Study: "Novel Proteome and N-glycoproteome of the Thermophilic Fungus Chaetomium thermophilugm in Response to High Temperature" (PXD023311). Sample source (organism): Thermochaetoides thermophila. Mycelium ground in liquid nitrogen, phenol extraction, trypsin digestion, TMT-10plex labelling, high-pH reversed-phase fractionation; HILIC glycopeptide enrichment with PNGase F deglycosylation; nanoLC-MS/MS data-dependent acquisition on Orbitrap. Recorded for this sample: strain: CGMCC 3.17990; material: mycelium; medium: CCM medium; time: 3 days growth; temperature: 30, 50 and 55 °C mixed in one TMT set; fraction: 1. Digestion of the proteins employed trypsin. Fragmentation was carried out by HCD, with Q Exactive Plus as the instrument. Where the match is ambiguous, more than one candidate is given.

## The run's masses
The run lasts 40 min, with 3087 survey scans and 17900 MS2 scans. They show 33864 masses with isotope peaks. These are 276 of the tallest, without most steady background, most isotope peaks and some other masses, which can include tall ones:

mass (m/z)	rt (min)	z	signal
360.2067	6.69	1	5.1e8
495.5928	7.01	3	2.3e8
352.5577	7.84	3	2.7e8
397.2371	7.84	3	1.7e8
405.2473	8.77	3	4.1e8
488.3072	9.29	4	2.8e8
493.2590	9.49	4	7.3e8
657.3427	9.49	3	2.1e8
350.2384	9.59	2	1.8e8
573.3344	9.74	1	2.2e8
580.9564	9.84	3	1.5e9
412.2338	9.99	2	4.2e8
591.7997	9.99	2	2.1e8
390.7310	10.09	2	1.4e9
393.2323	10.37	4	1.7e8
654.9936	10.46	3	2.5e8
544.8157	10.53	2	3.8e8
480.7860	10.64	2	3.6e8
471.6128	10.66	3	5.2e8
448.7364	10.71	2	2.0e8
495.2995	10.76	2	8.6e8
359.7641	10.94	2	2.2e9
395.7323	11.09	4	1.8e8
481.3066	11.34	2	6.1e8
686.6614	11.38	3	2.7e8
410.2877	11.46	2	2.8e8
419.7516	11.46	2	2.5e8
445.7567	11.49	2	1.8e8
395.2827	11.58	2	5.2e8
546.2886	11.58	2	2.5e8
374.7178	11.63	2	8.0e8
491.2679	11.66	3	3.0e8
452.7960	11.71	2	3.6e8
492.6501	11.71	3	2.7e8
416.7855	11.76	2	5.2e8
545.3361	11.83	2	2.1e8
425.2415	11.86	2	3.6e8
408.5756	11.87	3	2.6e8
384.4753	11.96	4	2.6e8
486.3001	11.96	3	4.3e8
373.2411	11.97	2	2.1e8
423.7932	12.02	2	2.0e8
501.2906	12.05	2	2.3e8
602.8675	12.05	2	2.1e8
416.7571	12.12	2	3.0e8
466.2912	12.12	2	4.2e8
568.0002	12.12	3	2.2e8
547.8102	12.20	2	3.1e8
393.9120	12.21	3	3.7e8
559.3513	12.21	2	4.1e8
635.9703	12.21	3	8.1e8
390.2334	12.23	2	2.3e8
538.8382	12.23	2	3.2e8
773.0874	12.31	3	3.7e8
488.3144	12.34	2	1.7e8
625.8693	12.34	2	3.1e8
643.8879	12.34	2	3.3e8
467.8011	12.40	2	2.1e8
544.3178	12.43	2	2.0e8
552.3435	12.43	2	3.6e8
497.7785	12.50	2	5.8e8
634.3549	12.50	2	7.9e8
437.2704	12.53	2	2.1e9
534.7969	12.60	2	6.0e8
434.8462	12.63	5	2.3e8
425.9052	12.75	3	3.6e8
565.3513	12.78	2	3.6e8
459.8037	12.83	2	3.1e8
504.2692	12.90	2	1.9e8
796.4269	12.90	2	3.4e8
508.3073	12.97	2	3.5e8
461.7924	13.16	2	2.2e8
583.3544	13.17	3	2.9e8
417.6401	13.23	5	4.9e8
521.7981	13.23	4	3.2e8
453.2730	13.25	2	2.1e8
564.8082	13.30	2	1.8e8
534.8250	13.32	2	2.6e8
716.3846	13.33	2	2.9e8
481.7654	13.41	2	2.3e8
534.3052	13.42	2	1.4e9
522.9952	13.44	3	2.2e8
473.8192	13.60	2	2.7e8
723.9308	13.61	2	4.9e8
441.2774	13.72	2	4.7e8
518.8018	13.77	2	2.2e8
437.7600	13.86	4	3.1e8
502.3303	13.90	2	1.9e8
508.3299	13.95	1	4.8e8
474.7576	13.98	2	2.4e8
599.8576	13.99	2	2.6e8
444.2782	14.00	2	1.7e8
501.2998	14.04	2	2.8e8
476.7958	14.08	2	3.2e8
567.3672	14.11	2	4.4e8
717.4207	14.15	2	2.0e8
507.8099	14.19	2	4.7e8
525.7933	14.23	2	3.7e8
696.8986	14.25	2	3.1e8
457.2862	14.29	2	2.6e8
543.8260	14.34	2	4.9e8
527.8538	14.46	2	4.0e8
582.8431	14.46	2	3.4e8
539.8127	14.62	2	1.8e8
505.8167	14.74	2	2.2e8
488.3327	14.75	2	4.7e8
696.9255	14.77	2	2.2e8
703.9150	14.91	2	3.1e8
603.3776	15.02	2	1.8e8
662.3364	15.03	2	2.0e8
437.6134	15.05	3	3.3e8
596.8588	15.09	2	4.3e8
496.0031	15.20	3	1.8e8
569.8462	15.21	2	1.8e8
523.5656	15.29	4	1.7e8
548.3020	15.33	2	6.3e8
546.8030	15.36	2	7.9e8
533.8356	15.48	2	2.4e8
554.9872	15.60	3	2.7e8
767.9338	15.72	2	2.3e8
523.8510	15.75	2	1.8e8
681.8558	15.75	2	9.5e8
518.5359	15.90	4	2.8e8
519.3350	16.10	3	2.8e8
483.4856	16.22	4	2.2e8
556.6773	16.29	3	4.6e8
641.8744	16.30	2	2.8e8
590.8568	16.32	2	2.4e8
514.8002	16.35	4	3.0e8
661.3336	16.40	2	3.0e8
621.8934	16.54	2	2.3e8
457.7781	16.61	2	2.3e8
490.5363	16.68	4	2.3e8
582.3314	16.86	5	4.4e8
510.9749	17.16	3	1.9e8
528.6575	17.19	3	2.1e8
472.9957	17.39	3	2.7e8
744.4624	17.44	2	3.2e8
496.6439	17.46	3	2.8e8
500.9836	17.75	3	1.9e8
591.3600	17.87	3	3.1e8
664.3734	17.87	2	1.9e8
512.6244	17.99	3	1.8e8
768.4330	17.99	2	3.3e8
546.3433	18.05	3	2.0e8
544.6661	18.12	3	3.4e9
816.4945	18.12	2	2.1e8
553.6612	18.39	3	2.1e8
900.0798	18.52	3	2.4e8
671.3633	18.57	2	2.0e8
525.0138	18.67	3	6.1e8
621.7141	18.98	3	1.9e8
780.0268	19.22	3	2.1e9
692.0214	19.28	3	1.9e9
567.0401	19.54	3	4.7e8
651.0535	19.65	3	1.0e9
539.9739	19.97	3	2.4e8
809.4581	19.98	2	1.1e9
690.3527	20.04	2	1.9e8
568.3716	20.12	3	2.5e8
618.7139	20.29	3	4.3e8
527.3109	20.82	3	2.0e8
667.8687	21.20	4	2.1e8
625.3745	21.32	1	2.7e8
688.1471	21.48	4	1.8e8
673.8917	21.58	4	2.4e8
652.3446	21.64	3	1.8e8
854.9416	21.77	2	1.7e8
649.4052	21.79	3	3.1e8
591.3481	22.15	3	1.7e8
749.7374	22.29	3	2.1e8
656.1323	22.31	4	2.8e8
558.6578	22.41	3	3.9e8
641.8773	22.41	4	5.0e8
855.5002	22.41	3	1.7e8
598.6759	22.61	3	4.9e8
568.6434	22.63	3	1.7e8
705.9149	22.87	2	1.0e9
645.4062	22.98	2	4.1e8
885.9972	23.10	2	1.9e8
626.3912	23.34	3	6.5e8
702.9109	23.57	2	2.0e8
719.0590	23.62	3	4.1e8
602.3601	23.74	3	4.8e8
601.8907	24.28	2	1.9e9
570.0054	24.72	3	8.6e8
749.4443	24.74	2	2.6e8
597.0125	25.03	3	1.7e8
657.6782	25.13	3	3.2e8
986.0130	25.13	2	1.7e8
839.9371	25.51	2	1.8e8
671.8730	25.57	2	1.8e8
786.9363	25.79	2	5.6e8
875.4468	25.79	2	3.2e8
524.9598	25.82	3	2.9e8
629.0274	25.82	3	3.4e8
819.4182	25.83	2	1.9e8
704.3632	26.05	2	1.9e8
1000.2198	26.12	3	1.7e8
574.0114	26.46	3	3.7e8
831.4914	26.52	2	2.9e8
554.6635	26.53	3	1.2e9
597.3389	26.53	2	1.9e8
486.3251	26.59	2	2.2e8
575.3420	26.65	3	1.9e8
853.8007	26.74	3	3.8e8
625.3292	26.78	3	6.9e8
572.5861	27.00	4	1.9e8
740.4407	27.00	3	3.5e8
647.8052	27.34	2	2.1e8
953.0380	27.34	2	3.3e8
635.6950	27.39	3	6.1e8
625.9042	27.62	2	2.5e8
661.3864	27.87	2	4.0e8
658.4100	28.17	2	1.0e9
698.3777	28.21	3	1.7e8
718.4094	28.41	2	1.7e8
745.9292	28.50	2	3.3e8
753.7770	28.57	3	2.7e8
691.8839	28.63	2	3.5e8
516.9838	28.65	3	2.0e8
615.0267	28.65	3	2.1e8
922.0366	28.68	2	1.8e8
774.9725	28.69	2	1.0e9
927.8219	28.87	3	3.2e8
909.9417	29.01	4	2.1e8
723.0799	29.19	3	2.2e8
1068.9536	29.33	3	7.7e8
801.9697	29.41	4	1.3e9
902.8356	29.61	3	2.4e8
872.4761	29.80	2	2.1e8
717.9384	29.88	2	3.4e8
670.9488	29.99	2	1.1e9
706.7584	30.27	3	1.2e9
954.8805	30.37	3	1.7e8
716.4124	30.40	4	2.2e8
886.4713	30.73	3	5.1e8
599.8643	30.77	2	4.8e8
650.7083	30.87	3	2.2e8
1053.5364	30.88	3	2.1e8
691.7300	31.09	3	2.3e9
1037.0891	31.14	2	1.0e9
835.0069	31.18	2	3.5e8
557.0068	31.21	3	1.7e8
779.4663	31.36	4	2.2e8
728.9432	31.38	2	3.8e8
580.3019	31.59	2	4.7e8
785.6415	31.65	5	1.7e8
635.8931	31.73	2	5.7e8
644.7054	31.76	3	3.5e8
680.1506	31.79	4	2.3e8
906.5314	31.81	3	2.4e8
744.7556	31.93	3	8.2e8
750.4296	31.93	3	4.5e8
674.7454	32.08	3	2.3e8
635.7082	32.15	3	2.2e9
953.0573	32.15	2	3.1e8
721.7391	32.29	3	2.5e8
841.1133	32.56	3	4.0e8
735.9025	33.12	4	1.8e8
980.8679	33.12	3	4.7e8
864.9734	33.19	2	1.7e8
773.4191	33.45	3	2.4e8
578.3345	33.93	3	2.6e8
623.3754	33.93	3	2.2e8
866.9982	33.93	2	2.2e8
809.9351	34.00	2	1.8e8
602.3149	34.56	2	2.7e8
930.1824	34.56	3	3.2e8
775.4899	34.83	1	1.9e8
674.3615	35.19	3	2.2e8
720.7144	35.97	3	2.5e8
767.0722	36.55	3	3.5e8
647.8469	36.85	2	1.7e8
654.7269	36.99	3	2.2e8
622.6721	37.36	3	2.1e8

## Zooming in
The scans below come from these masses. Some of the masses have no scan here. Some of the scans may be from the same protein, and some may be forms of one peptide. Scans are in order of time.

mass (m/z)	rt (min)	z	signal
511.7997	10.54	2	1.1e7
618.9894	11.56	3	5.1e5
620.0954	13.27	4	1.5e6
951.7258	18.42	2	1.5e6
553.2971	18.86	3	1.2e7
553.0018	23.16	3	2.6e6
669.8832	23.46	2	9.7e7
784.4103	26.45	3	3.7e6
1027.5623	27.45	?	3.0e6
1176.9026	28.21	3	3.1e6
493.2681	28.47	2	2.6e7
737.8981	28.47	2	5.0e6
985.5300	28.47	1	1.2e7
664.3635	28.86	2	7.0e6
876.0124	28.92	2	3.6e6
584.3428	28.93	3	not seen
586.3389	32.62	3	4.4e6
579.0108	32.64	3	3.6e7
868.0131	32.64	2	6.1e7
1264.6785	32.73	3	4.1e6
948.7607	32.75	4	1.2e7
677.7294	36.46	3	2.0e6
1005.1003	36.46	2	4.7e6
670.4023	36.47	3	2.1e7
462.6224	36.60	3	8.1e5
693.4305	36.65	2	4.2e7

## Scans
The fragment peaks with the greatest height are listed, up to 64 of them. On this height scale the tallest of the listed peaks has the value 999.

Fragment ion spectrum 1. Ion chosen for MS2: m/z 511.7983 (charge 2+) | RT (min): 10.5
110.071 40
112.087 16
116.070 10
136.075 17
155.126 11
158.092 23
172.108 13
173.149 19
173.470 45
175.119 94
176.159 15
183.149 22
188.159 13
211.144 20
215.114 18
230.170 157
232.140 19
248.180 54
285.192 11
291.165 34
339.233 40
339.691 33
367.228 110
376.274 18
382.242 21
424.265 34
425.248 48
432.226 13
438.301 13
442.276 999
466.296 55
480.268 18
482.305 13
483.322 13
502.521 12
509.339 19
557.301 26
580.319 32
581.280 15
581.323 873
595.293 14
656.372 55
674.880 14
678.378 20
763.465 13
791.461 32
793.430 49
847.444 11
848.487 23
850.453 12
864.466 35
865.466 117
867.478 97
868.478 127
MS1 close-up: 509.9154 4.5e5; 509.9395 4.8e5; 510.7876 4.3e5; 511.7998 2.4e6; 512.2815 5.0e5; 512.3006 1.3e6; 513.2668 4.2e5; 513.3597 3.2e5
Putative peptide: [TMT6plex]-HVDPLGR (confidence 99%)
Fragment ions:
ion	m/z
y1	175.119
y2	232.140
y4	442.276
y5	557.301
y6	656.372
b1	367.228
b2	466.296
b3	581.323
b4	678.378
b4(2+)	339.691
b5	791.461
b6	848.487
y1-NH3	158.092
y2-NH3	215.114
y4-H2O	424.265
y4-NH3	425.248
a1	339.233
a2	438.301
a5	763.465
int. PL-CO	183.149
int. PL	211.144
immonium H	110.071
immonium R-NH3	112.087
tag ion	230.170

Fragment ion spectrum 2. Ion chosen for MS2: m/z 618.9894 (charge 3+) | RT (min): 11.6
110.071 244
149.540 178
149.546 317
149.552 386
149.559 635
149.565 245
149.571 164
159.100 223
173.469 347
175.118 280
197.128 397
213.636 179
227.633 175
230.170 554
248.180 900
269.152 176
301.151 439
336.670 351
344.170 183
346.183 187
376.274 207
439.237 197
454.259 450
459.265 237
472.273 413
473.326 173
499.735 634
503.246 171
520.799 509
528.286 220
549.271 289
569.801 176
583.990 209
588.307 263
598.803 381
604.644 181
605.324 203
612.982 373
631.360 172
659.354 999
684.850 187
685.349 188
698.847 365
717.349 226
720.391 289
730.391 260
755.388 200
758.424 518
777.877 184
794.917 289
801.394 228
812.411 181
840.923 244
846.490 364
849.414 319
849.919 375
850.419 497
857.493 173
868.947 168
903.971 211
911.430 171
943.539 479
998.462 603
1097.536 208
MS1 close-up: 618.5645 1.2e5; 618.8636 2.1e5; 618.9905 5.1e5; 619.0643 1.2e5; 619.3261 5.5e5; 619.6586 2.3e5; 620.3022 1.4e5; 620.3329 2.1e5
Putative peptide: [TMT6plex]-GSLTM[Oxidation]LGYGAAELNGR (confidence 90%)
Fragment ions:
ion	m/z
y1	175.118
y3	346.183
y4	459.265
y5	588.307
y6	659.354
y7	730.391
precursor-H2O(3+)	612.982
tag ion	230.170

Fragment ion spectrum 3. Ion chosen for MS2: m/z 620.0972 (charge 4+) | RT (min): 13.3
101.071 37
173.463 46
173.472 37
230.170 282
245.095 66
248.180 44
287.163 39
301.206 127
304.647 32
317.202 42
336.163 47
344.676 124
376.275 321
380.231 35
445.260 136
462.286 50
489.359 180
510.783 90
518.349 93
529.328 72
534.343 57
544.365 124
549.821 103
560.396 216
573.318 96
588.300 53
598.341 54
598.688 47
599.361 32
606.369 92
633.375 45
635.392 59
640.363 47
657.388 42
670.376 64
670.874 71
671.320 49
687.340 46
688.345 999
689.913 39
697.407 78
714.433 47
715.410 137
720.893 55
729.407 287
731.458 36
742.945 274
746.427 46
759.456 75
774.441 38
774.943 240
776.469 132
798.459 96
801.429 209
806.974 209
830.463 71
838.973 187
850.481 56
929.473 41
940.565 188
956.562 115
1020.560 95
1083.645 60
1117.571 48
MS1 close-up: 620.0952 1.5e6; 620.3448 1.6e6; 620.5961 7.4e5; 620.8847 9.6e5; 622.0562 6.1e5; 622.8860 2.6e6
Putative peptide: [TMT6plex]-SQQDIQGNK[TMT6plex]PM[Oxidation]SEALK[TMT6plex] (confidence 99%)
Fragment ions:
ion	m/z
y1	376.275
y2	489.359
y3	560.396
y5	776.469
y7	1020.560
y7(2+)	510.783
y9(2+)	746.427
y10(2+)	774.943
y11(2+)	838.973
b1	317.202
b2	445.260
b3	573.318
b4	688.345
b5	801.429
b9(2+)	729.407
y7-CH4SO	956.562
y9-CH4SO(2+)	714.433
y10-CH4SO(2+)	742.945
y11-CH4SO(2+)	806.974
y11-NH3(2+)	830.463
b4-NH3	671.320
b9-NH3(2+)	720.893
int. PM[Oxidation]	245.095
int. GNK[TMT6plex]	529.328
int. QGNK[TMT6plex]	657.388
immonium Q	101.071
tag ion	230.170

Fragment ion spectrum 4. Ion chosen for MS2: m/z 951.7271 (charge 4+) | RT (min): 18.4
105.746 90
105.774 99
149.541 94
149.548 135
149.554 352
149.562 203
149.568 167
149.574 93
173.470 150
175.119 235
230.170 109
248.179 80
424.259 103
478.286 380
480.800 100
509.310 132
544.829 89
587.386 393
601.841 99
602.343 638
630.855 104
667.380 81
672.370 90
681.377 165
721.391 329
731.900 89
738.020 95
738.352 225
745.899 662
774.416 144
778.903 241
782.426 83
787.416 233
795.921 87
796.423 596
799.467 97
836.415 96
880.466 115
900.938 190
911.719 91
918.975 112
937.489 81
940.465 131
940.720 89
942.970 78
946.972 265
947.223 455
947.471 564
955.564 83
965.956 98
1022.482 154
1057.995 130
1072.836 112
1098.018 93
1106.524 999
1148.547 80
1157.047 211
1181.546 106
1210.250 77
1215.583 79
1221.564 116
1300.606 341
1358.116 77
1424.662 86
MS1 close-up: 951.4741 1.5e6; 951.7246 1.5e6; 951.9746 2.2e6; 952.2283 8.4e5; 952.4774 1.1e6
Putative peptide: [TMT6plex]-MK[TMT6plex]ELGAN[Deamidated]GTETPANEEDDNASVDRPDTVVIR as its M+1 isotope (confidence 90%)
Fragment ions:
ion	m/z
y1	175.119
y5	587.386
y7	799.467
y8	955.564
y8(2+)	478.286
y13(2+)	721.391
y14(2+)	778.903
y15(2+)	836.415
y16(2+)	900.938
y18(2+)	1022.482
y19(2+)	1057.995
y20(2+)	1106.524
y20(3+)	738.020
y21(2+)	1157.047
y22(2+)	1221.564
y24(2+)	1300.606
y25(2+)	1358.116
b3(2+)	424.259
b4(2+)	480.800
b5(2+)	509.310
b6(2+)	544.829
b7(2+)	602.343
b8(2+)	630.855
b9(2+)	681.377
b10(2+)	745.899
b11(2+)	796.423
b13(2+)	880.466
b14(2+)	937.489
b23(2+)	1424.662
b26(3+)	1072.836
b30(3+)	1210.250
y20-NH3(2+)	1098.018
b9-H2O(2+)	672.370
b11-H2O(2+)	787.416
precursor-H2O(4+)	946.972
precursor-NH3(4+)	947.223
tag ion	230.170
y20(3+)+i	738.352
precursor-NH3(4+)+i	947.471

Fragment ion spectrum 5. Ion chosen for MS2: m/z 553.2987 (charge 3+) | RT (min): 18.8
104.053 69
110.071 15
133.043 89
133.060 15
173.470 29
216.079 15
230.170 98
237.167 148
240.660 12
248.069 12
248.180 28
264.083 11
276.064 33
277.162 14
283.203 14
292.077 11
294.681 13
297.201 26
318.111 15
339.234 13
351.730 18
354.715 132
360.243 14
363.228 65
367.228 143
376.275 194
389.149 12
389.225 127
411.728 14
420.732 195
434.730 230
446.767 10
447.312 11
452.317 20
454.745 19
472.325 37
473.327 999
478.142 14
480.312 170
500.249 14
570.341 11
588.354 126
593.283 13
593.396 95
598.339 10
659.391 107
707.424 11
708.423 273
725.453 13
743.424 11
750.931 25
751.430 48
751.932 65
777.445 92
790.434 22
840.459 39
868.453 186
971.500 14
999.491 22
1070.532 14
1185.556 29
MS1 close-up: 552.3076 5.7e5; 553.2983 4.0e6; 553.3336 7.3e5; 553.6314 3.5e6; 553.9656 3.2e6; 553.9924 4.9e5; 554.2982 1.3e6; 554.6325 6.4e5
Putative peptide: [TMT6plex]-HILDC[Carbamidomethyl]MADPK[TMT6plex] (confidence 99%)
Fragment ions:
ion	m/z
y1	376.275
y2	473.327
y2(2+)	237.167
y3	588.354
y3(2+)	294.681
y4	659.391
y5	790.434
b1	367.228
b2	480.312
b2(2+)	240.660
b3	593.396
b3(2+)	297.201
b4	708.423
b4(2+)	354.715
b5	868.453
b5(2+)	434.730
b6	999.491
b6(2+)	500.249
b7	1070.532
b8	1185.556
b8(2+)	593.283
y3-H2O	570.341
a1	339.234
a2	452.317
a5	840.459
a6	971.500
int. DC[Carbamidomethyl]-CO	248.069
int. C[Carbamidomethyl]M-CO	264.083
int. DC[Carbamidomethyl]	276.064
int. C[Carbamidomethyl]M	292.077
int. MAD	318.111
int. LDC[Carbamidomethyl]	389.149
int. DC[Carbamidomethyl]MA	478.142
immonium M	104.053
immonium H	110.071
immonium C(cam)	133.043
tag ion	230.170

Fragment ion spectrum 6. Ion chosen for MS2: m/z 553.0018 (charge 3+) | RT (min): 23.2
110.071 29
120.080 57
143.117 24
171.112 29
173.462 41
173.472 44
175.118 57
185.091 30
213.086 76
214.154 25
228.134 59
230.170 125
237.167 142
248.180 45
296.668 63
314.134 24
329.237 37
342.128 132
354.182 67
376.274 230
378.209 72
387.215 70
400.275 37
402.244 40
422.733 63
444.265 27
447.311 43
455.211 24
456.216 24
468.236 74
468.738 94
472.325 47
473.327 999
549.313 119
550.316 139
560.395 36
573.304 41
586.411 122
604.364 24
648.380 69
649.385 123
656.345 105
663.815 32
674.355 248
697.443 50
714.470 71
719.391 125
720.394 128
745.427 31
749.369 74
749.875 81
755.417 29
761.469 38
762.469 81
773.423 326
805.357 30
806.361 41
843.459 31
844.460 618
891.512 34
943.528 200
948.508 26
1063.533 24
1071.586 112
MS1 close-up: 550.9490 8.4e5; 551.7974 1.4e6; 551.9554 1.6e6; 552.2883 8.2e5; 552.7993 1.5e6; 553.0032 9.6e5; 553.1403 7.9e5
Putative peptide: [TMT6plex]-VDETVAVQLPK[TMT6plex] (confidence 99%)
Fragment ions:
ion	m/z
y1	376.274
y2	473.327
y2(2+)	237.167
y3	586.411
y4	714.470
b1	329.237
b2	444.265
b3	573.304
b4	674.355
b5	773.423
b6	844.460
b7	943.528
b8	1071.586
y4-NH3	697.443
b4-H2O	656.345
b5-H2O	755.417
a5	745.427
int. VA-CO	143.117
int. VA	171.112
int. VQ	228.134
tag ion	230.170

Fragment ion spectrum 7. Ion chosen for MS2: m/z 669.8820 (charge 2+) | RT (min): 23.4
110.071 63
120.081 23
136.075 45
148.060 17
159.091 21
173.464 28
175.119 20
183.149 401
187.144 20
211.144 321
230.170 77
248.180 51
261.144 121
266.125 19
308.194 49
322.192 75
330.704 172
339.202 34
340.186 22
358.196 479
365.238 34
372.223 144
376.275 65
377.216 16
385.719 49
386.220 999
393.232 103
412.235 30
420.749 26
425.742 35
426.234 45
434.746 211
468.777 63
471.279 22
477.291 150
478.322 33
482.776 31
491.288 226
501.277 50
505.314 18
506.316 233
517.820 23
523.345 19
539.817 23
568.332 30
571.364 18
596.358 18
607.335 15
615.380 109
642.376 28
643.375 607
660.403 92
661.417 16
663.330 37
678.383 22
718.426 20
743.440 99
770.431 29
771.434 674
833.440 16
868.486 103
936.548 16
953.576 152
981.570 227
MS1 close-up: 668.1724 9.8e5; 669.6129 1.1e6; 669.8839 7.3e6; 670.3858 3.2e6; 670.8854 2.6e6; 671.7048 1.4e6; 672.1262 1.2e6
Putative peptide: [TMT6plex]-YLHQPLPLE (confidence 99%)
Fragment ions:
ion	m/z
y1	148.060
y2	261.144
y3	358.196
y4	471.279
y5	568.332
b1	393.232
b2	506.316
b3	643.375
b4	771.434
b4(2+)	386.220
b5	868.486
b5(2+)	434.746
b6	981.570
b6(2+)	491.288
b7(2+)	539.817
b8(2+)	596.358
y3-H2O	340.186
y6-H2O	678.383
b4-H2O(2+)	377.216
b5-H2O(2+)	425.742
b5-NH3(2+)	426.234
b6-NH3(2+)	482.776
a1	365.238
a2	478.322
a3	615.380
a4	743.440
a6	953.576
int. PL-CO	183.149
int. PL	211.144
int. HQ	266.125
int. PLP	308.194
int. QPL	339.202
immonium H	110.071
immonium Y	136.075
tag ion	230.170

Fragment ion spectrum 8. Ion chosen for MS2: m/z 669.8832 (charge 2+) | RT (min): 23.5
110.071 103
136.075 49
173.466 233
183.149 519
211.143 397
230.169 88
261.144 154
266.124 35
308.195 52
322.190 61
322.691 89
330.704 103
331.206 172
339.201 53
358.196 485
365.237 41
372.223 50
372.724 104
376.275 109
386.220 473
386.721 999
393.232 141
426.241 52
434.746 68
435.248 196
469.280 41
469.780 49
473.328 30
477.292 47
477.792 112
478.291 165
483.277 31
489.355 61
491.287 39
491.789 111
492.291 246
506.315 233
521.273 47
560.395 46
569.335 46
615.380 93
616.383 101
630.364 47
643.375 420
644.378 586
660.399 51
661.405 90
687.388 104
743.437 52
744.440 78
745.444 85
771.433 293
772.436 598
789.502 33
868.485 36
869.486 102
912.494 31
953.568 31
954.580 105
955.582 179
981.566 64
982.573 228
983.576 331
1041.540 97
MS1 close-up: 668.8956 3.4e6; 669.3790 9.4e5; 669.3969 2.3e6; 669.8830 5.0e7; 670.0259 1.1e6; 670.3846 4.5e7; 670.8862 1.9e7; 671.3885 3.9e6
Same precursor as scan 7 and at about the same time. Recurring here: scan 7's b4, b4(2+), b5, b5(2+), b6, b6(2+), y2 and y3.
Putative peptide: [TMT6plex]-YLHQPLPLE (confidence 99%)
Fragment ions:
ion	m/z
y2	261.144
y3	358.196
b1	393.232
b2	506.315
b3	643.375
b4	771.433
b4(2+)	386.220
b5	868.485
b5(2+)	434.746
b6	981.566
b6(2+)	491.287
a1	365.237
a3	615.380
a4	743.437
a6	953.568
int. PLP	308.195
int. QPL	339.201
immonium H	110.071
immonium Y	136.075
tag ion	230.169

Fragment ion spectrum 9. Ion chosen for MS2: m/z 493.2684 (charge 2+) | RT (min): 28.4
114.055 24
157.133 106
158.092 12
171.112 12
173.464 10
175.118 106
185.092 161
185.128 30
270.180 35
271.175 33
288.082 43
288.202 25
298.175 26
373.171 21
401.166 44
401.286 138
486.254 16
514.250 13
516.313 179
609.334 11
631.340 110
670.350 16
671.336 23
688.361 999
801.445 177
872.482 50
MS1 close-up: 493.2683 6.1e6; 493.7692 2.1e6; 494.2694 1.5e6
Putative peptide: [Acetyl]-AALGDDLLR (confidence 99%)
Fragment ions:
ion	m/z
y1	175.118
y2	288.202
y3	401.286
y4	516.313
y5	631.340
y6	688.361
y7	801.445
y8	872.482
b1	114.055
b2	185.092
b3	298.175
y1-NH3	158.092
y2-NH3	271.175
y6-H2O	670.350
y6-NH3	671.336
a3	270.180
int. AL-CO	157.133
int. LG	171.112
int. AL	185.128
int. GDD	288.082
int. LGDD	401.166

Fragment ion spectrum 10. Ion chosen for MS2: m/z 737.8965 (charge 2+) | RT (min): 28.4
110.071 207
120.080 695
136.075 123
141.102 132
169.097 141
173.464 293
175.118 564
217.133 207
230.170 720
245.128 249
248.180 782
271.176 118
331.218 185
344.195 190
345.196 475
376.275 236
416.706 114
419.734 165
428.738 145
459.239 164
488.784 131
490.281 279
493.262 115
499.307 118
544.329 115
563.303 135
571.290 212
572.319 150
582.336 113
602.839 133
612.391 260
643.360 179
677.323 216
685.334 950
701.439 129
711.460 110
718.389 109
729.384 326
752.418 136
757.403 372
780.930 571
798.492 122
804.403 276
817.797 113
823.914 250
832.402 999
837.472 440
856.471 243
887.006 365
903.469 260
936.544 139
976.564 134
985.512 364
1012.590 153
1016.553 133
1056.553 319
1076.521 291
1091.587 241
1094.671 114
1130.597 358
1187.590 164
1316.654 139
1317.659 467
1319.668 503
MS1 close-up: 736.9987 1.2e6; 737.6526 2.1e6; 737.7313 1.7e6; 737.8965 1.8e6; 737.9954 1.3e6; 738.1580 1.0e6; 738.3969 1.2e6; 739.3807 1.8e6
Putative peptide: [TMT6plex]-DNLANVEAMLR (confidence 99%)
Fragment ions:
ion	m/z
y1	175.118
y4	490.281
y6	718.389
y8	903.469
y9	1016.553
y10	1130.597
b1	345.196
b2	459.239
b3	572.319
b4	643.360
b5	757.403
b6	856.471
b7	985.512
b8	1056.553
b9	1187.590
y2-NH3	271.176
a3	544.329
precursor-NH3(2+)	729.384
tag ion	230.170

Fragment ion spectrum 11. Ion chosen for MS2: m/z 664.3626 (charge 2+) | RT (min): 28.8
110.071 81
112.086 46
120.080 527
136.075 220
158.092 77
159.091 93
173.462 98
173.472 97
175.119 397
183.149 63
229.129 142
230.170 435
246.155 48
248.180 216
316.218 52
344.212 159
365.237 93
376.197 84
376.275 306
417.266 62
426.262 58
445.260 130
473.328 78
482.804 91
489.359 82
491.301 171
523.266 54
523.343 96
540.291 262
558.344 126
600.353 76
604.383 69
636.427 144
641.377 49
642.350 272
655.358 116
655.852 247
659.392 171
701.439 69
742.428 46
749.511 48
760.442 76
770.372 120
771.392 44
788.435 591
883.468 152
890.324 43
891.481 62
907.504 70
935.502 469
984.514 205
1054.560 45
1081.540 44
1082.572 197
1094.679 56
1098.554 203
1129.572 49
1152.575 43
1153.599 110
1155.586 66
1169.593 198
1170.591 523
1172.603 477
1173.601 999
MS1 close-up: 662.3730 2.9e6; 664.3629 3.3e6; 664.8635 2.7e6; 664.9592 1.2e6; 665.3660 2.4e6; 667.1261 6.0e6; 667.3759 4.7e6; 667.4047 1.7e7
Putative peptide: [TMT6plex]-NTLTEFFAR (confidence 99%)
Fragment ions:
ion	m/z
y1	175.119
y2	246.155
y4	540.291
y7	883.468
y8	984.514
b1	344.212
b2	445.260
b3	558.344
b4	659.392
b5	788.435
b6	935.502
b7	1082.572
b8	1153.599
y1-NH3	158.092
y2-NH3	229.129
y3-NH3	376.197
y4-NH3	523.266
b4-H2O	641.377
a1	316.218
a2	417.266
a5	760.442
a6	907.504
precursor-H2O(2+)	655.358
precursor-NH3(2+)	655.852
immonium R-NH3	112.086
immonium F	120.080
tag ion	230.170

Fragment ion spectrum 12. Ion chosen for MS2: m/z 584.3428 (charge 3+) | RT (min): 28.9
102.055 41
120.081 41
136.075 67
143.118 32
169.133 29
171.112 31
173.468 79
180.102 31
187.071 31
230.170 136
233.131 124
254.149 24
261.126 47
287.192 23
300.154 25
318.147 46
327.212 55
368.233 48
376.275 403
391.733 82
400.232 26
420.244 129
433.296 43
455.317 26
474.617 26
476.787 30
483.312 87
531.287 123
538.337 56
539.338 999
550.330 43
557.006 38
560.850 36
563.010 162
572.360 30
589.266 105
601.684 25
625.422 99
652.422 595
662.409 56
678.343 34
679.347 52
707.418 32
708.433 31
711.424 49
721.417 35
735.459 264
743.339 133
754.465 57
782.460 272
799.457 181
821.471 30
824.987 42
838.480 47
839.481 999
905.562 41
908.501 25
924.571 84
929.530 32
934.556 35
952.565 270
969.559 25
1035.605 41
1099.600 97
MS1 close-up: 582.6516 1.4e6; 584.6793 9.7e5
Putative peptide: [TMT6plex]-GPVGLEGLM[Oxidation]IYK[TMT6plex] (confidence 99%)
Fragment ions:
ion	m/z
y1	376.275
y2	539.338
y3	652.422
y4	799.457
y4(2+)	400.232
y6	969.559
b1	287.192
b3	483.312
b6	782.460
b7	839.481
b8	952.565
b9	1099.600
y4-CH4SO	735.459
y4-CH4SO(2+)	368.233
y6-CH4SO	905.562
b7-H2O	821.471
b8-H2O	934.556
b9-CH4SO	1035.605
a3	455.317
a6	754.465
a8	924.571
precursor-CH4SO(3+)	563.010
int. GL-CO	143.118
int. GL	171.112
int. EG	187.071
int. LM[Oxidation]-CO	233.131
int. PVG	254.149
int. LM[Oxidation]	261.126
int. GLE	300.154
int. GLM[Oxidation]	318.147
immonium E	102.055
immonium Y	136.075
tag ion	230.170

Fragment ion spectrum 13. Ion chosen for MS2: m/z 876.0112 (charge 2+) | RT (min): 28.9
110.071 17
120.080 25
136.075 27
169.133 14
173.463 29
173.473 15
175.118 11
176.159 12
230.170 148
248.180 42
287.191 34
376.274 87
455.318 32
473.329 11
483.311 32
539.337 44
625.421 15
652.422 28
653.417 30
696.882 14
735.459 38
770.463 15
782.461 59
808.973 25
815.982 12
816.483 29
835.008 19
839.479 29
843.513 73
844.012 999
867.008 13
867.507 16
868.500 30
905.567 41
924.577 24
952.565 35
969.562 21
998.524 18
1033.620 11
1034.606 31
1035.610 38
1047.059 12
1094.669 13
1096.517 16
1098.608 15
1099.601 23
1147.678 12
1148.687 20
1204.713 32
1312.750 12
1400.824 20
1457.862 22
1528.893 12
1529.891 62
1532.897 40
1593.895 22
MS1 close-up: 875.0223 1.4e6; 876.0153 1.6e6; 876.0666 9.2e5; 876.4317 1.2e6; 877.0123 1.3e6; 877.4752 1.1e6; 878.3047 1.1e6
Same neutral mass as scan 12, at another charge and at about the same time. Recurring here: scan 12's b6, b7, b8, b9, y1, y2, y3 and y6.
Putative peptide: [TMT6plex]-GPVGLEGLM[Oxidation]IYK[TMT6plex] (confidence 99%)
Fragment ions:
ion	m/z
y1	376.274
y2	539.337
y3	652.422
y6	969.562
y7	1098.608
b1	287.191
b3	483.311
b5	653.417
b6	782.461
b7	839.479
b8	952.565
b9	1099.601
y4-CH4SO	735.459
y6-CH4SO	905.567
y7-CH4SO	1034.606
y9-CH4SO	1204.713
y11-CH4SO	1400.824
b10-CH4SO	1148.687
a3	455.318
a5	625.421
precursor-CH4SO(2+)	844.012
precursor-H2O(2+)	867.008
immonium Y	136.075
tag ion	230.170
precursor-H2O(2+)+i	867.507
y7-CH4SO+i	1035.610

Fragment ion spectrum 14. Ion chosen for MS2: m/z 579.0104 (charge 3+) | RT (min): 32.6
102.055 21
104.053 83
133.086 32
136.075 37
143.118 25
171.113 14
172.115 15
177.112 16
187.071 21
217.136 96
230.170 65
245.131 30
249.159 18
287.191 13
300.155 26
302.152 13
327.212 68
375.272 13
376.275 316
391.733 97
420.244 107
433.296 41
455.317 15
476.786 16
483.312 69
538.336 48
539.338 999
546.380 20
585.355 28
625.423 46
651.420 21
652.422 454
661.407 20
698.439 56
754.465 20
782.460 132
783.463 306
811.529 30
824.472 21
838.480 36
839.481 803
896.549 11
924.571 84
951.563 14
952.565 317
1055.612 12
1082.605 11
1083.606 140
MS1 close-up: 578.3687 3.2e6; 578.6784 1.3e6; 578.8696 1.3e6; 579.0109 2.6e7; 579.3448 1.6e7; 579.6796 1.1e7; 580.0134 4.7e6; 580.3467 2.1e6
Relative to scan 12, the neutral mass is about 16.00 Da lighter. Recurring here: scan 12's b1, b3, b6, b7, b8, y1, y2 and y3. Shifted by that mass: that scan's b9 to 1083.606, y4 to 783.463.
Putative peptide: [TMT6plex]-GPVGLEGLMIYK[TMT6plex] (confidence 99%)
Fragment ions:
ion	m/z
y1	376.275
y2	539.338
y3	652.422
y4	783.463
y5	896.549
y7	1082.605
b1	287.191
b3	483.312
b6	782.460
b7	839.481
b8	952.565
b9	1083.606
a3	455.317
a6	754.465
a8	924.571
a9	1055.612
int. GL-CO	143.118
int. GL	171.113
int. EG	187.071
int. LM-CO	217.136
int. LM	245.131
int. GLE	300.155
int. GLM	302.152
immonium E	102.055
immonium M	104.053
immonium Y	136.075
tag ion	230.170
Another precursor seems to contribute: [TMT6plex]-GAVGALLVYDIGK[TMT6plex] [z=3] - y2 433.296, y3 546.380, b5 585.355, y4 661.407, b6 698.439, y5 824.472

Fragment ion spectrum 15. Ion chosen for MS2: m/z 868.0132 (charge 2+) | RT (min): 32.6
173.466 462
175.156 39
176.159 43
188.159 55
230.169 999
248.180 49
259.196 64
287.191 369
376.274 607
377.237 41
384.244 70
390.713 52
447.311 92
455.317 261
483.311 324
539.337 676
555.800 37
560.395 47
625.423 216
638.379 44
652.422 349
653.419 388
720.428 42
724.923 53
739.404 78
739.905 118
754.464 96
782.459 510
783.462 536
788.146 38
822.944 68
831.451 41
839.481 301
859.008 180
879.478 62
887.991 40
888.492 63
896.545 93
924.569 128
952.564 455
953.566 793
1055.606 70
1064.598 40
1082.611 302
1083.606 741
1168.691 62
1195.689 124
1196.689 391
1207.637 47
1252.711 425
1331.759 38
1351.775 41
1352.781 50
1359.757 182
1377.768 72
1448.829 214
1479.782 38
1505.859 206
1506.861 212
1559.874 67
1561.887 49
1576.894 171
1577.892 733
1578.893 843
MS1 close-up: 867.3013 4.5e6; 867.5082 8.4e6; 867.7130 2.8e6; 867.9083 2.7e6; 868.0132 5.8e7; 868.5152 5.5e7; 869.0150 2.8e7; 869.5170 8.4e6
Same neutral mass as scan 14, in a different charge state and at about the same time. Recurring here: scan 14's b8, b9, y1, y2, y3, y4, y5 and y7.
Putative peptide: [TMT6plex]-GPVGLEGLMIYK[TMT6plex] (confidence 99%)
Fragment ions:
ion	m/z
y1	376.274
y2	539.337
y3	652.422
y4	783.462
y5	896.545
y6	953.566
y7	1082.611
y8	1195.689
y9	1252.711
y10	1351.775
y11	1448.829
y11(2+)	724.923
b1	287.191
b2	384.244
b3	483.311
b5	653.419
b6	782.459
b7	839.481
b8	952.564
b9	1083.606
b10	1196.689
b11	1359.757
y7-H2O	1064.598
a1	259.196
a3	455.317
a5	625.423
a6	754.464
a8	924.569
a9	1055.606
a10	1168.691
a11	1331.759
precursor-H2O(2+)	859.008
tag ion	230.169
y10+i	1352.781

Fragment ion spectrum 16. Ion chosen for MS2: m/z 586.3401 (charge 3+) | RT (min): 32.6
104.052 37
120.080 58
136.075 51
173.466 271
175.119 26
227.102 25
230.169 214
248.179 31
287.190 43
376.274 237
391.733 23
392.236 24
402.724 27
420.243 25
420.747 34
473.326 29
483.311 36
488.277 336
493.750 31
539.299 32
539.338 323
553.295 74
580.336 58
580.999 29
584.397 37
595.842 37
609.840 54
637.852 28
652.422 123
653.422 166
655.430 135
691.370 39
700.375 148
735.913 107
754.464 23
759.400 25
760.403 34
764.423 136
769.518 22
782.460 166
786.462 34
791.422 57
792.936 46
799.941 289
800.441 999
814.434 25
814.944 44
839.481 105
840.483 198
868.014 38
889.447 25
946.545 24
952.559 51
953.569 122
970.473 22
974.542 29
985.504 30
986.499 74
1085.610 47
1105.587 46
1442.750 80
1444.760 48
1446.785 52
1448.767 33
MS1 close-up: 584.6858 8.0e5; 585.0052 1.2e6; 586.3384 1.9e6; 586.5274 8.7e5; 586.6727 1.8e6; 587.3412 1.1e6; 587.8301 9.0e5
Putative peptide: unassigned

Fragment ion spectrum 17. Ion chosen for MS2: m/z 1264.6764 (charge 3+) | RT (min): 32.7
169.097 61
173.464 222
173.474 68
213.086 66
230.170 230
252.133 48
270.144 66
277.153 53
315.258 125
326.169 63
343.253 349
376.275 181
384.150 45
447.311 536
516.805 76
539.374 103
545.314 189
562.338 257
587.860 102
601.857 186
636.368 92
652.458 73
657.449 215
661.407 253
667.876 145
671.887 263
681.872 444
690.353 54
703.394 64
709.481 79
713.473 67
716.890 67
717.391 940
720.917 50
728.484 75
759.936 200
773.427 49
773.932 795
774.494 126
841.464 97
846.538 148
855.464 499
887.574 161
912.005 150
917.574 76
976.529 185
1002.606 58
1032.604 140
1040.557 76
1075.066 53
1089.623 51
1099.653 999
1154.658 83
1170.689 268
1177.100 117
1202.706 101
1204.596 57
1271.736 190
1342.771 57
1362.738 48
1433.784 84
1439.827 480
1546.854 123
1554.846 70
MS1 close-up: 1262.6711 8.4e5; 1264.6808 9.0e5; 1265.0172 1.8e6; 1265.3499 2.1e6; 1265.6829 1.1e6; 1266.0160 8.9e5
Putative peptide: [TMT6plex]-IPVLGHADGLC[Carbamidomethyl]AIYLEQSADPATAPDIIVDAK[TMT6plex] (confidence 99%)
Fragment ions:
ion	m/z
y1	376.275
y2	447.311
y3	562.338
y4	661.407
y5	774.494
y6	887.574
y7	1002.606
y8	1099.653
y9	1170.689
y10	1271.736
y10(2+)	636.368
y11	1342.771
y11(2+)	671.887
y12	1439.827
y13	1554.846
b1	343.253
b3	539.374
b4	652.458
b5	709.481
b6	846.538
b7	917.574
b8	1032.604
b8(2+)	516.805
b9	1089.623
b9(2+)	545.314
b10	1202.706
b10(2+)	601.857
b11	1362.738
b11(2+)	681.872
b12	1433.784
b12(2+)	717.391
b13	1546.854
b13(2+)	773.932
b14(2+)	855.464
b15(2+)	912.005
b16(2+)	976.529
b17(2+)	1040.557
b20(2+)	1177.100
b18-H2O(2+)	1075.066
a1	315.258
int. PA	169.097
int. DP	213.086
int. PAT-H2O	252.133
int. PAT	270.144
int. IY	277.153
int. PDI	326.169
tag ion	230.170

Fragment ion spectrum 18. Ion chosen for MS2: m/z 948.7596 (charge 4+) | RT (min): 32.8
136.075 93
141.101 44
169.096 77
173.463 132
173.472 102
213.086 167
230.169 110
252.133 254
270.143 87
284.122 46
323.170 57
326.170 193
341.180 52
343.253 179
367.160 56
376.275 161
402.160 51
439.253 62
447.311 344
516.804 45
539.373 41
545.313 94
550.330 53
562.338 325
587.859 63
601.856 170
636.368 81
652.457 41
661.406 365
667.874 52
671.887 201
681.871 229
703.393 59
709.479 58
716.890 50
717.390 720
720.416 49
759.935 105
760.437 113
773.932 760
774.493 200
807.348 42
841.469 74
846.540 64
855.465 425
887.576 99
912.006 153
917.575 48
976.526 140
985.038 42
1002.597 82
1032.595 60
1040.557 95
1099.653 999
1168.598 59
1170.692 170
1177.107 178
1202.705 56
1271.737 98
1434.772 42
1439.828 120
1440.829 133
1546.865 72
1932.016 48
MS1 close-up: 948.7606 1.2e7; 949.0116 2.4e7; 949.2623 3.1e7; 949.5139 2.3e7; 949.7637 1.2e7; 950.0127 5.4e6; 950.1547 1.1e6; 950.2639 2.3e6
Same neutral mass as scan 17, in a different charge state and at about the same time. Shared peaks include that scan's y6, y7, y8, y9, y10, y10(2+), y11(2+) and y12.
Putative peptide: [TMT6plex]-IPVLGHADGLC[Carbamidomethyl]AIYLEQSADPATAPDIIVDAK[TMT6plex] (confidence 99%)
Fragment ions:
ion	m/z
y1	376.275
y2	447.311
y3	562.338
y4	661.406
y5	774.493
y6	887.576
y7	1002.597
y8	1099.653
y8(2+)	550.330
y9	1170.692
y10	1271.737
y10(2+)	636.368
y11(2+)	671.887
y12	1439.828
y12(2+)	720.416
b1	343.253
b3	539.373
b4	652.457
b5	709.479
b6	846.540
b7	917.575
b8	1032.595
b8(2+)	516.804
b9(2+)	545.313
b10	1202.705
b10(2+)	601.856
b11(2+)	681.871
b12(2+)	717.390
b13	1546.865
b13(2+)	773.932
b14(2+)	855.465
b15(2+)	912.006
b16(2+)	976.526
b17(2+)	1040.557
b20(2+)	1177.107
b20-NH3(2+)	1168.598
int. PA-CO	141.101
int. PA	169.096
int. DP	213.086
int. PAT-H2O	252.133
int. PAT	270.143
int. ADP	284.122
int. PDI	326.170
int. PATA	341.180
int. QSAD	402.160
int. PDII	439.253
immonium Y	136.075
tag ion	230.169
y12+i	1440.829

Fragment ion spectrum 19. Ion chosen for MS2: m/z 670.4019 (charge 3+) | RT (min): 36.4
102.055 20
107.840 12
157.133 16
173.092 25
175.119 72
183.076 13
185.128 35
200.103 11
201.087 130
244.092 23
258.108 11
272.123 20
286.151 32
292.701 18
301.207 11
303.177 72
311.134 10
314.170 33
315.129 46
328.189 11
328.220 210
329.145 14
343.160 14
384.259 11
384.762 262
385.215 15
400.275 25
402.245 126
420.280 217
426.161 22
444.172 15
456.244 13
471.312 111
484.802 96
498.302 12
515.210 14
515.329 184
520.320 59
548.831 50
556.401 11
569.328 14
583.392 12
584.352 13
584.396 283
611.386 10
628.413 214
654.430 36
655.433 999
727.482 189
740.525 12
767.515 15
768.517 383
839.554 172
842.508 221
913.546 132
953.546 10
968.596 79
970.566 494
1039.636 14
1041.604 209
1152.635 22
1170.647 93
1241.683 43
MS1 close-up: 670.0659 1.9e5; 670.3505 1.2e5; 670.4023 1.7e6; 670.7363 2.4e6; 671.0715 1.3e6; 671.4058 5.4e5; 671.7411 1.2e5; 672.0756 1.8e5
Putative peptide: [TMT6plex]-AVAIALAEAGADVLLVQR (confidence 99%)
Fragment ions:
ion	m/z
y1	175.119
y2	303.177
y3	402.245
y4	515.329
y5	628.413
y6	727.482
y7	842.508
y8	913.546
y9	970.566
y10	1041.604
y11	1170.647
y12	1241.683
b1	301.207
b2	400.275
b3	471.312
b4	584.396
b5	655.433
b6	768.517
b7	839.554
b8	968.596
b9	1039.636
y2-NH3	286.151
y3-NH3	385.215
y4-NH3	498.302
y5-NH3	611.386
y9-NH3	953.546
y11-H2O	1152.635
a4	556.401
a6	740.525
int. AI-CO	157.133
int. AE-CO	173.092
int. AE-H2O	183.076
int. AI	185.128
int. AGA	200.103
int. AE	201.087
int. GAD	244.092
int. EAG	258.108
int. AEA	272.123
int. LAE	314.170
int. AGAD	315.129
int. DVL	328.189
int. AEAG	329.145
int. GADV	343.160
immonium E	102.055

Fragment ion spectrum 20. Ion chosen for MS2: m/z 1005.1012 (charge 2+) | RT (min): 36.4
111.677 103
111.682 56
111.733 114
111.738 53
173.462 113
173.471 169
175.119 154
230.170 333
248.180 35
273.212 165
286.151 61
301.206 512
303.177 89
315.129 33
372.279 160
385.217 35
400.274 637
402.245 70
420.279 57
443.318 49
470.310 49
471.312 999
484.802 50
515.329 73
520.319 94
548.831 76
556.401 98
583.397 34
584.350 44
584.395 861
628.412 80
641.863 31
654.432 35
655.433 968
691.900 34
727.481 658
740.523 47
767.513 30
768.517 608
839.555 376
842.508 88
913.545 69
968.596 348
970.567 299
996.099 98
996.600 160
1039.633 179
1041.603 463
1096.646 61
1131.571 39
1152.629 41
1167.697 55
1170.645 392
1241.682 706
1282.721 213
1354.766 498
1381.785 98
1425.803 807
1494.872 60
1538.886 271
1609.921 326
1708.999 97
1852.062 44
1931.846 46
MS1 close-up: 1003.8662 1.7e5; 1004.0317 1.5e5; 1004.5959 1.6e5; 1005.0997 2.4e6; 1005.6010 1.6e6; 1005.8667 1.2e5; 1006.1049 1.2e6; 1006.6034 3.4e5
The same neutral mass as scan 19, in a different charge state and at about the same time. Shared peaks include that scan's y5, y6, y7, y8, y9, y10, y11 and y12.
Putative peptide: [TMT6plex]-AVAIALAEAGADVLLVQR (confidence 99%)
Fragment ions:
ion	m/z
y1	175.119
y2	303.177
y3	402.245
y4	515.329
y5	628.412
y6	727.481
y7	842.508
y8	913.545
y9	970.567
y10	1041.603
y11	1170.645
y12	1241.682
y13	1354.766
y14	1425.803
y15	1538.886
y16	1609.921
y17	1708.999
b1	301.206
b2	400.274
b3	471.312
b4	584.395
b5	655.433
b6	768.517
b7	839.555
b8	968.596
b9	1039.633
b10	1096.646
b11	1167.697
b12	1282.721
b13	1381.785
b14	1494.872
y2-NH3	286.151
y3-NH3	385.217
y11-H2O	1152.629
a1	273.212
a2	372.279
a3	443.318
a4	556.401
a6	740.523
precursor-H2O(2+)	996.099
int. AGAD	315.129
tag ion	230.170
precursor-H2O(2+)+i	996.600

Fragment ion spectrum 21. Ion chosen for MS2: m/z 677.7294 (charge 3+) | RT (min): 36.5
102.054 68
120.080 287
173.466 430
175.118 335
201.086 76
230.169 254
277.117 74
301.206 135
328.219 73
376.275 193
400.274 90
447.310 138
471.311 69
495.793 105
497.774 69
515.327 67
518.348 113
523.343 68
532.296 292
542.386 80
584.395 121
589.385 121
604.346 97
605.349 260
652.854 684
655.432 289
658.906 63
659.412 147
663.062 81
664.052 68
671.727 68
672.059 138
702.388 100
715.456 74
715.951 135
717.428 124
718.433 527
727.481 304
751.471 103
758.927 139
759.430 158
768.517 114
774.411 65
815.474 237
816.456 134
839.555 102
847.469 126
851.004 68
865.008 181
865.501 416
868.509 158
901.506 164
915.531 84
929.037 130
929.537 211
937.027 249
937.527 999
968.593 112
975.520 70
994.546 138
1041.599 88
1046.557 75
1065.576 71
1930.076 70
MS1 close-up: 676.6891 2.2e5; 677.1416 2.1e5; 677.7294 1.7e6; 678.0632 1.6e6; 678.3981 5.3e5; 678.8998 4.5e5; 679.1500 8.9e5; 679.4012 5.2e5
Compared with scan 20, the neutral mass is about 21.98 Da heavier. Shared peaks include that scan's b4, b5, b6, b7, b8, y1, y4 and y6.
Putative peptide: [TMT6plex]-AVAIALAEAGADVLLVQR with a sodium ion in place of a proton (+21.982 Da) (unlocalised) (confidence 90%)
Fragment ions:
ion	m/z
y1	175.118
y4	515.327
y6	727.481
y10(2+)	532.296
y16(2+)	816.456
b1	301.206
b2	400.274
b3	471.311
b4	584.395
b5	655.432
b6	768.517
b7	839.555
b8	968.593
y7-NH3	847.469
y9-NH3	975.520
y10-NH3	1046.557
precursor-H2O(3+)	671.727
precursor-NH3(3+)	672.059
immonium E	102.054
tag ion	230.169

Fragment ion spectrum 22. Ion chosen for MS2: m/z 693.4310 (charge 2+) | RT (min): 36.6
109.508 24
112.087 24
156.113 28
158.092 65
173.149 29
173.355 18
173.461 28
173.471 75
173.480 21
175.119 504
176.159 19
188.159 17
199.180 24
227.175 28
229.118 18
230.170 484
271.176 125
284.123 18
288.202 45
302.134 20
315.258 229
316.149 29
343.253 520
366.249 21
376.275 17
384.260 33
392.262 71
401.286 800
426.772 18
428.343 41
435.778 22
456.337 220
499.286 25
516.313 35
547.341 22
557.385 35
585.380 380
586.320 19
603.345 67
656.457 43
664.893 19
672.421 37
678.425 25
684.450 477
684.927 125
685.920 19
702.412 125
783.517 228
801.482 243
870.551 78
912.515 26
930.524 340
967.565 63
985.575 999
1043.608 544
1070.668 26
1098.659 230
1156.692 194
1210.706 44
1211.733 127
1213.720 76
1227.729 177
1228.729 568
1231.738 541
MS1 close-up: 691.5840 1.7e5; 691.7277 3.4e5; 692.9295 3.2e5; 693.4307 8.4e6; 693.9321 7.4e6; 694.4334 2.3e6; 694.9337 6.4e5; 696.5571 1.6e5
Putative peptide: [TMT6plex]-LIEVVSDLLR (confidence 99%)
Fragment ions:
ion	m/z
y1	175.119
y2	288.202
y3	401.286
y4	516.313
y5	603.345
y6	702.412
y7	801.482
y8	930.524
y9	1043.608
b1	343.253
b2	456.337
b3	585.380
b4	684.450
b5	783.517
b6	870.551
b7	985.575
b8	1098.659
b9	1211.733
y1-NH3	158.092
y2-NH3	271.176
y3-NH3	384.260
y4-NH3	499.286
y5-NH3	586.320
y8-H2O	912.515
b7-H2O	967.565
a1	315.258
a2	428.343
a3	557.385
a4	656.457
a8	1070.668
int. LL-CO	199.180
int. LL	227.175
int. EV	229.118
int. VSD-H2O	284.123
int. VSD	302.134
int. SDL	316.149
immonium R-NH3	112.087
tag ion	230.170

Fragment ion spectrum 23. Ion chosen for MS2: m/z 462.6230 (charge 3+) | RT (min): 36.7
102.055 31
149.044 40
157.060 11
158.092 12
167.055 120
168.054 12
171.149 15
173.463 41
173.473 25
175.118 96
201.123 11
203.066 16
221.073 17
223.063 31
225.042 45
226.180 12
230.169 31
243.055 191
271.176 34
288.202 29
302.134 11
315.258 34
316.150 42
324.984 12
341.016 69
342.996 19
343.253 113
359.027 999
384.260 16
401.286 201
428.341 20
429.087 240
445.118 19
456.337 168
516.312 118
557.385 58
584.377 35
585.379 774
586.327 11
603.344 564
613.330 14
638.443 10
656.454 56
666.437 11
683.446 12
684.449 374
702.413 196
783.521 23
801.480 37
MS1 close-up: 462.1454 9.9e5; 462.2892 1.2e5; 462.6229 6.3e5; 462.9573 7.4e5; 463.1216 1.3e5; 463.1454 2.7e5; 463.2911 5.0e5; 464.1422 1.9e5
Same neutral mass as scan 22, in a different charge state and at about the same time. The peaks in common include scan 22's b5, y1, y2, y3, y4, y5, y6 and y7.
Putative peptide: [TMT6plex]-LIEVVSDLLR (confidence 99%)
Fragment ions:
ion	m/z
y1	175.118
y2	288.202
y3	401.286
y4	516.312
y5	603.344
y6	702.413
y7	801.480
b1	343.253
b2	456.337
b3	585.379
b4	684.449
b5	783.521
y1-NH3	158.092
y2-NH3	271.176
y3-NH3	384.260
b4-H2O	666.437
a1	315.258
a2	428.341
a3	557.385
a4	656.454
int. SD	203.066
int. VSD	302.134
int. SDL	316.150
immonium E	102.055
tag ion	230.169

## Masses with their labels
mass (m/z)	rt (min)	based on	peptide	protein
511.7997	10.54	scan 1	[TMT6plex]-HVDPLGR	dynamin GTPase (G0SER5)
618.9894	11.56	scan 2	[TMT6plex]-GSLTM[Oxidation]LGYGAAELNGR	AAA+ ATPase domain-containing protein (G0RZ07)
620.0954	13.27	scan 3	[TMT6plex]-SQQDIQGNK[TMT6plex]PM[Oxidation]SEALK[TMT6plex]	dynamin GTPase (G0SER5)
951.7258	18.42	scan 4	[TMT6plex]-MK[TMT6plex]ELGAN[Deamidated]GTETPANEEDDNASVDRPDTVVIR as its M+1 isotope	dynamin GTPase (G0SER5)
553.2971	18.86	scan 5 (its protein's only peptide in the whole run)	[TMT6plex]-HILDC[Carbamidomethyl]MADPK[TMT6plex]	Importin N-terminal domain-containing protein (G0S0Y8) (rests on one peptide)
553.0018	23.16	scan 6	[TMT6plex]-VDETVAVQLPK[TMT6plex]	AAA+ ATPase domain-containing protein (G0RZ07)
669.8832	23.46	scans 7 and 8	[TMT6plex]-YLHQPLPLE	glutamate-5-semialdehyde dehydrogenase (G0SDE5)
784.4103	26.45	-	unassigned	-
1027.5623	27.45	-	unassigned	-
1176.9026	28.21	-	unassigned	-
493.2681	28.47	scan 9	[Acetyl]-AALGDDLLR	dynamin GTPase (G0SER5)
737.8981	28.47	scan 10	[TMT6plex]-DNLANVEAMLR	AAA+ ATPase domain-containing protein (G0RZ07)
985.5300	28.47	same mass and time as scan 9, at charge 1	[Acetyl]-AALGDDLLR	dynamin GTPase (G0SER5)
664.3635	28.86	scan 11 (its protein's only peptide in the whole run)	[TMT6plex]-NTLTEFFAR	Pyridoxamine 5'-phosphate oxidase N-terminal domain-containing protein (G0S4C7) (rests on one peptide)
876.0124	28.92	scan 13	[TMT6plex]-GPVGLEGLM[Oxidation]IYK[TMT6plex]	glutamate-5-semialdehyde dehydrogenase (G0SDE5)
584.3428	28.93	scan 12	[TMT6plex]-GPVGLEGLM[Oxidation]IYK[TMT6plex]	glutamate-5-semialdehyde dehydrogenase (G0SDE5)
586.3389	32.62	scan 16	unassigned	-
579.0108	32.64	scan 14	[TMT6plex]-GPVGLEGLMIYK[TMT6plex]	glutamate-5-semialdehyde dehydrogenase (G0SDE5)
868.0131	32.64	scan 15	[TMT6plex]-GPVGLEGLMIYK[TMT6plex]	glutamate-5-semialdehyde dehydrogenase (G0SDE5)
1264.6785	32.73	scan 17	[TMT6plex]-IPVLGHADGLC[Carbamidomethyl]AIYLEQSADPATAPDIIVDAK[TMT6plex]	glutamate-5-semialdehyde dehydrogenase (G0SDE5)
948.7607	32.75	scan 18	[TMT6plex]-IPVLGHADGLC[Carbamidomethyl]AIYLEQSADPATAPDIIVDAK[TMT6plex]	glutamate-5-semialdehyde dehydrogenase (G0SDE5)
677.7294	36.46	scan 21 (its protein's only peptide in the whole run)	[TMT6plex]-AVAIALAEAGADVLLVQR with a sodium ion in place of a proton (+21.982 Da) (unlocalised)	2-deoxy-D-gluconate 3-dehydrogenase-like protein (G0S0W4) (rests on one peptide)
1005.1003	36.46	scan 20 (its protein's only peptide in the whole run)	[TMT6plex]-AVAIALAEAGADVLLVQR	2-deoxy-D-gluconate 3-dehydrogenase-like protein (G0S0W4) (rests on one peptide)
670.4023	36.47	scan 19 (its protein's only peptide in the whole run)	[TMT6plex]-AVAIALAEAGADVLLVQR	2-deoxy-D-gluconate 3-dehydrogenase-like protein (G0S0W4) (rests on one peptide)
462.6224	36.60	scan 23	[TMT6plex]-LIEVVSDLLR	dynamin GTPase (G0SER5)
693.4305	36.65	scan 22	[TMT6plex]-LIEVVSDLLR	dynamin GTPase (G0SER5)

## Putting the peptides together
- Scans 1, 3, 4, 9, 22 and 23: 5 peptides of dynamin GTPase (CTHT_0059440, G0SER5, Chaetomium thermophilum). These scans cover residues 2-10, 197-203, 243-258, 462-471 and 534-564 of its 788 residues.
- Scans 2, 6 and 10: 3 peptides of AAA+ ATPase domain-containing protein (CTHT_0001250, G0RZ07, Chaetomium thermophilum). These scans cover residues 174-184, 433-448 and 618-628 of its 1127 residues.
- Scans 7, 8, 12, 13, 14, 15, 17 and 18: 3 peptides of glutamate-5-semialdehyde dehydrogenase (CTHT_0051500, G0SDE5, Chaetomium thermophilum). These scans cover residues 224-255, 406-417 and 439-447 of its 447 residues.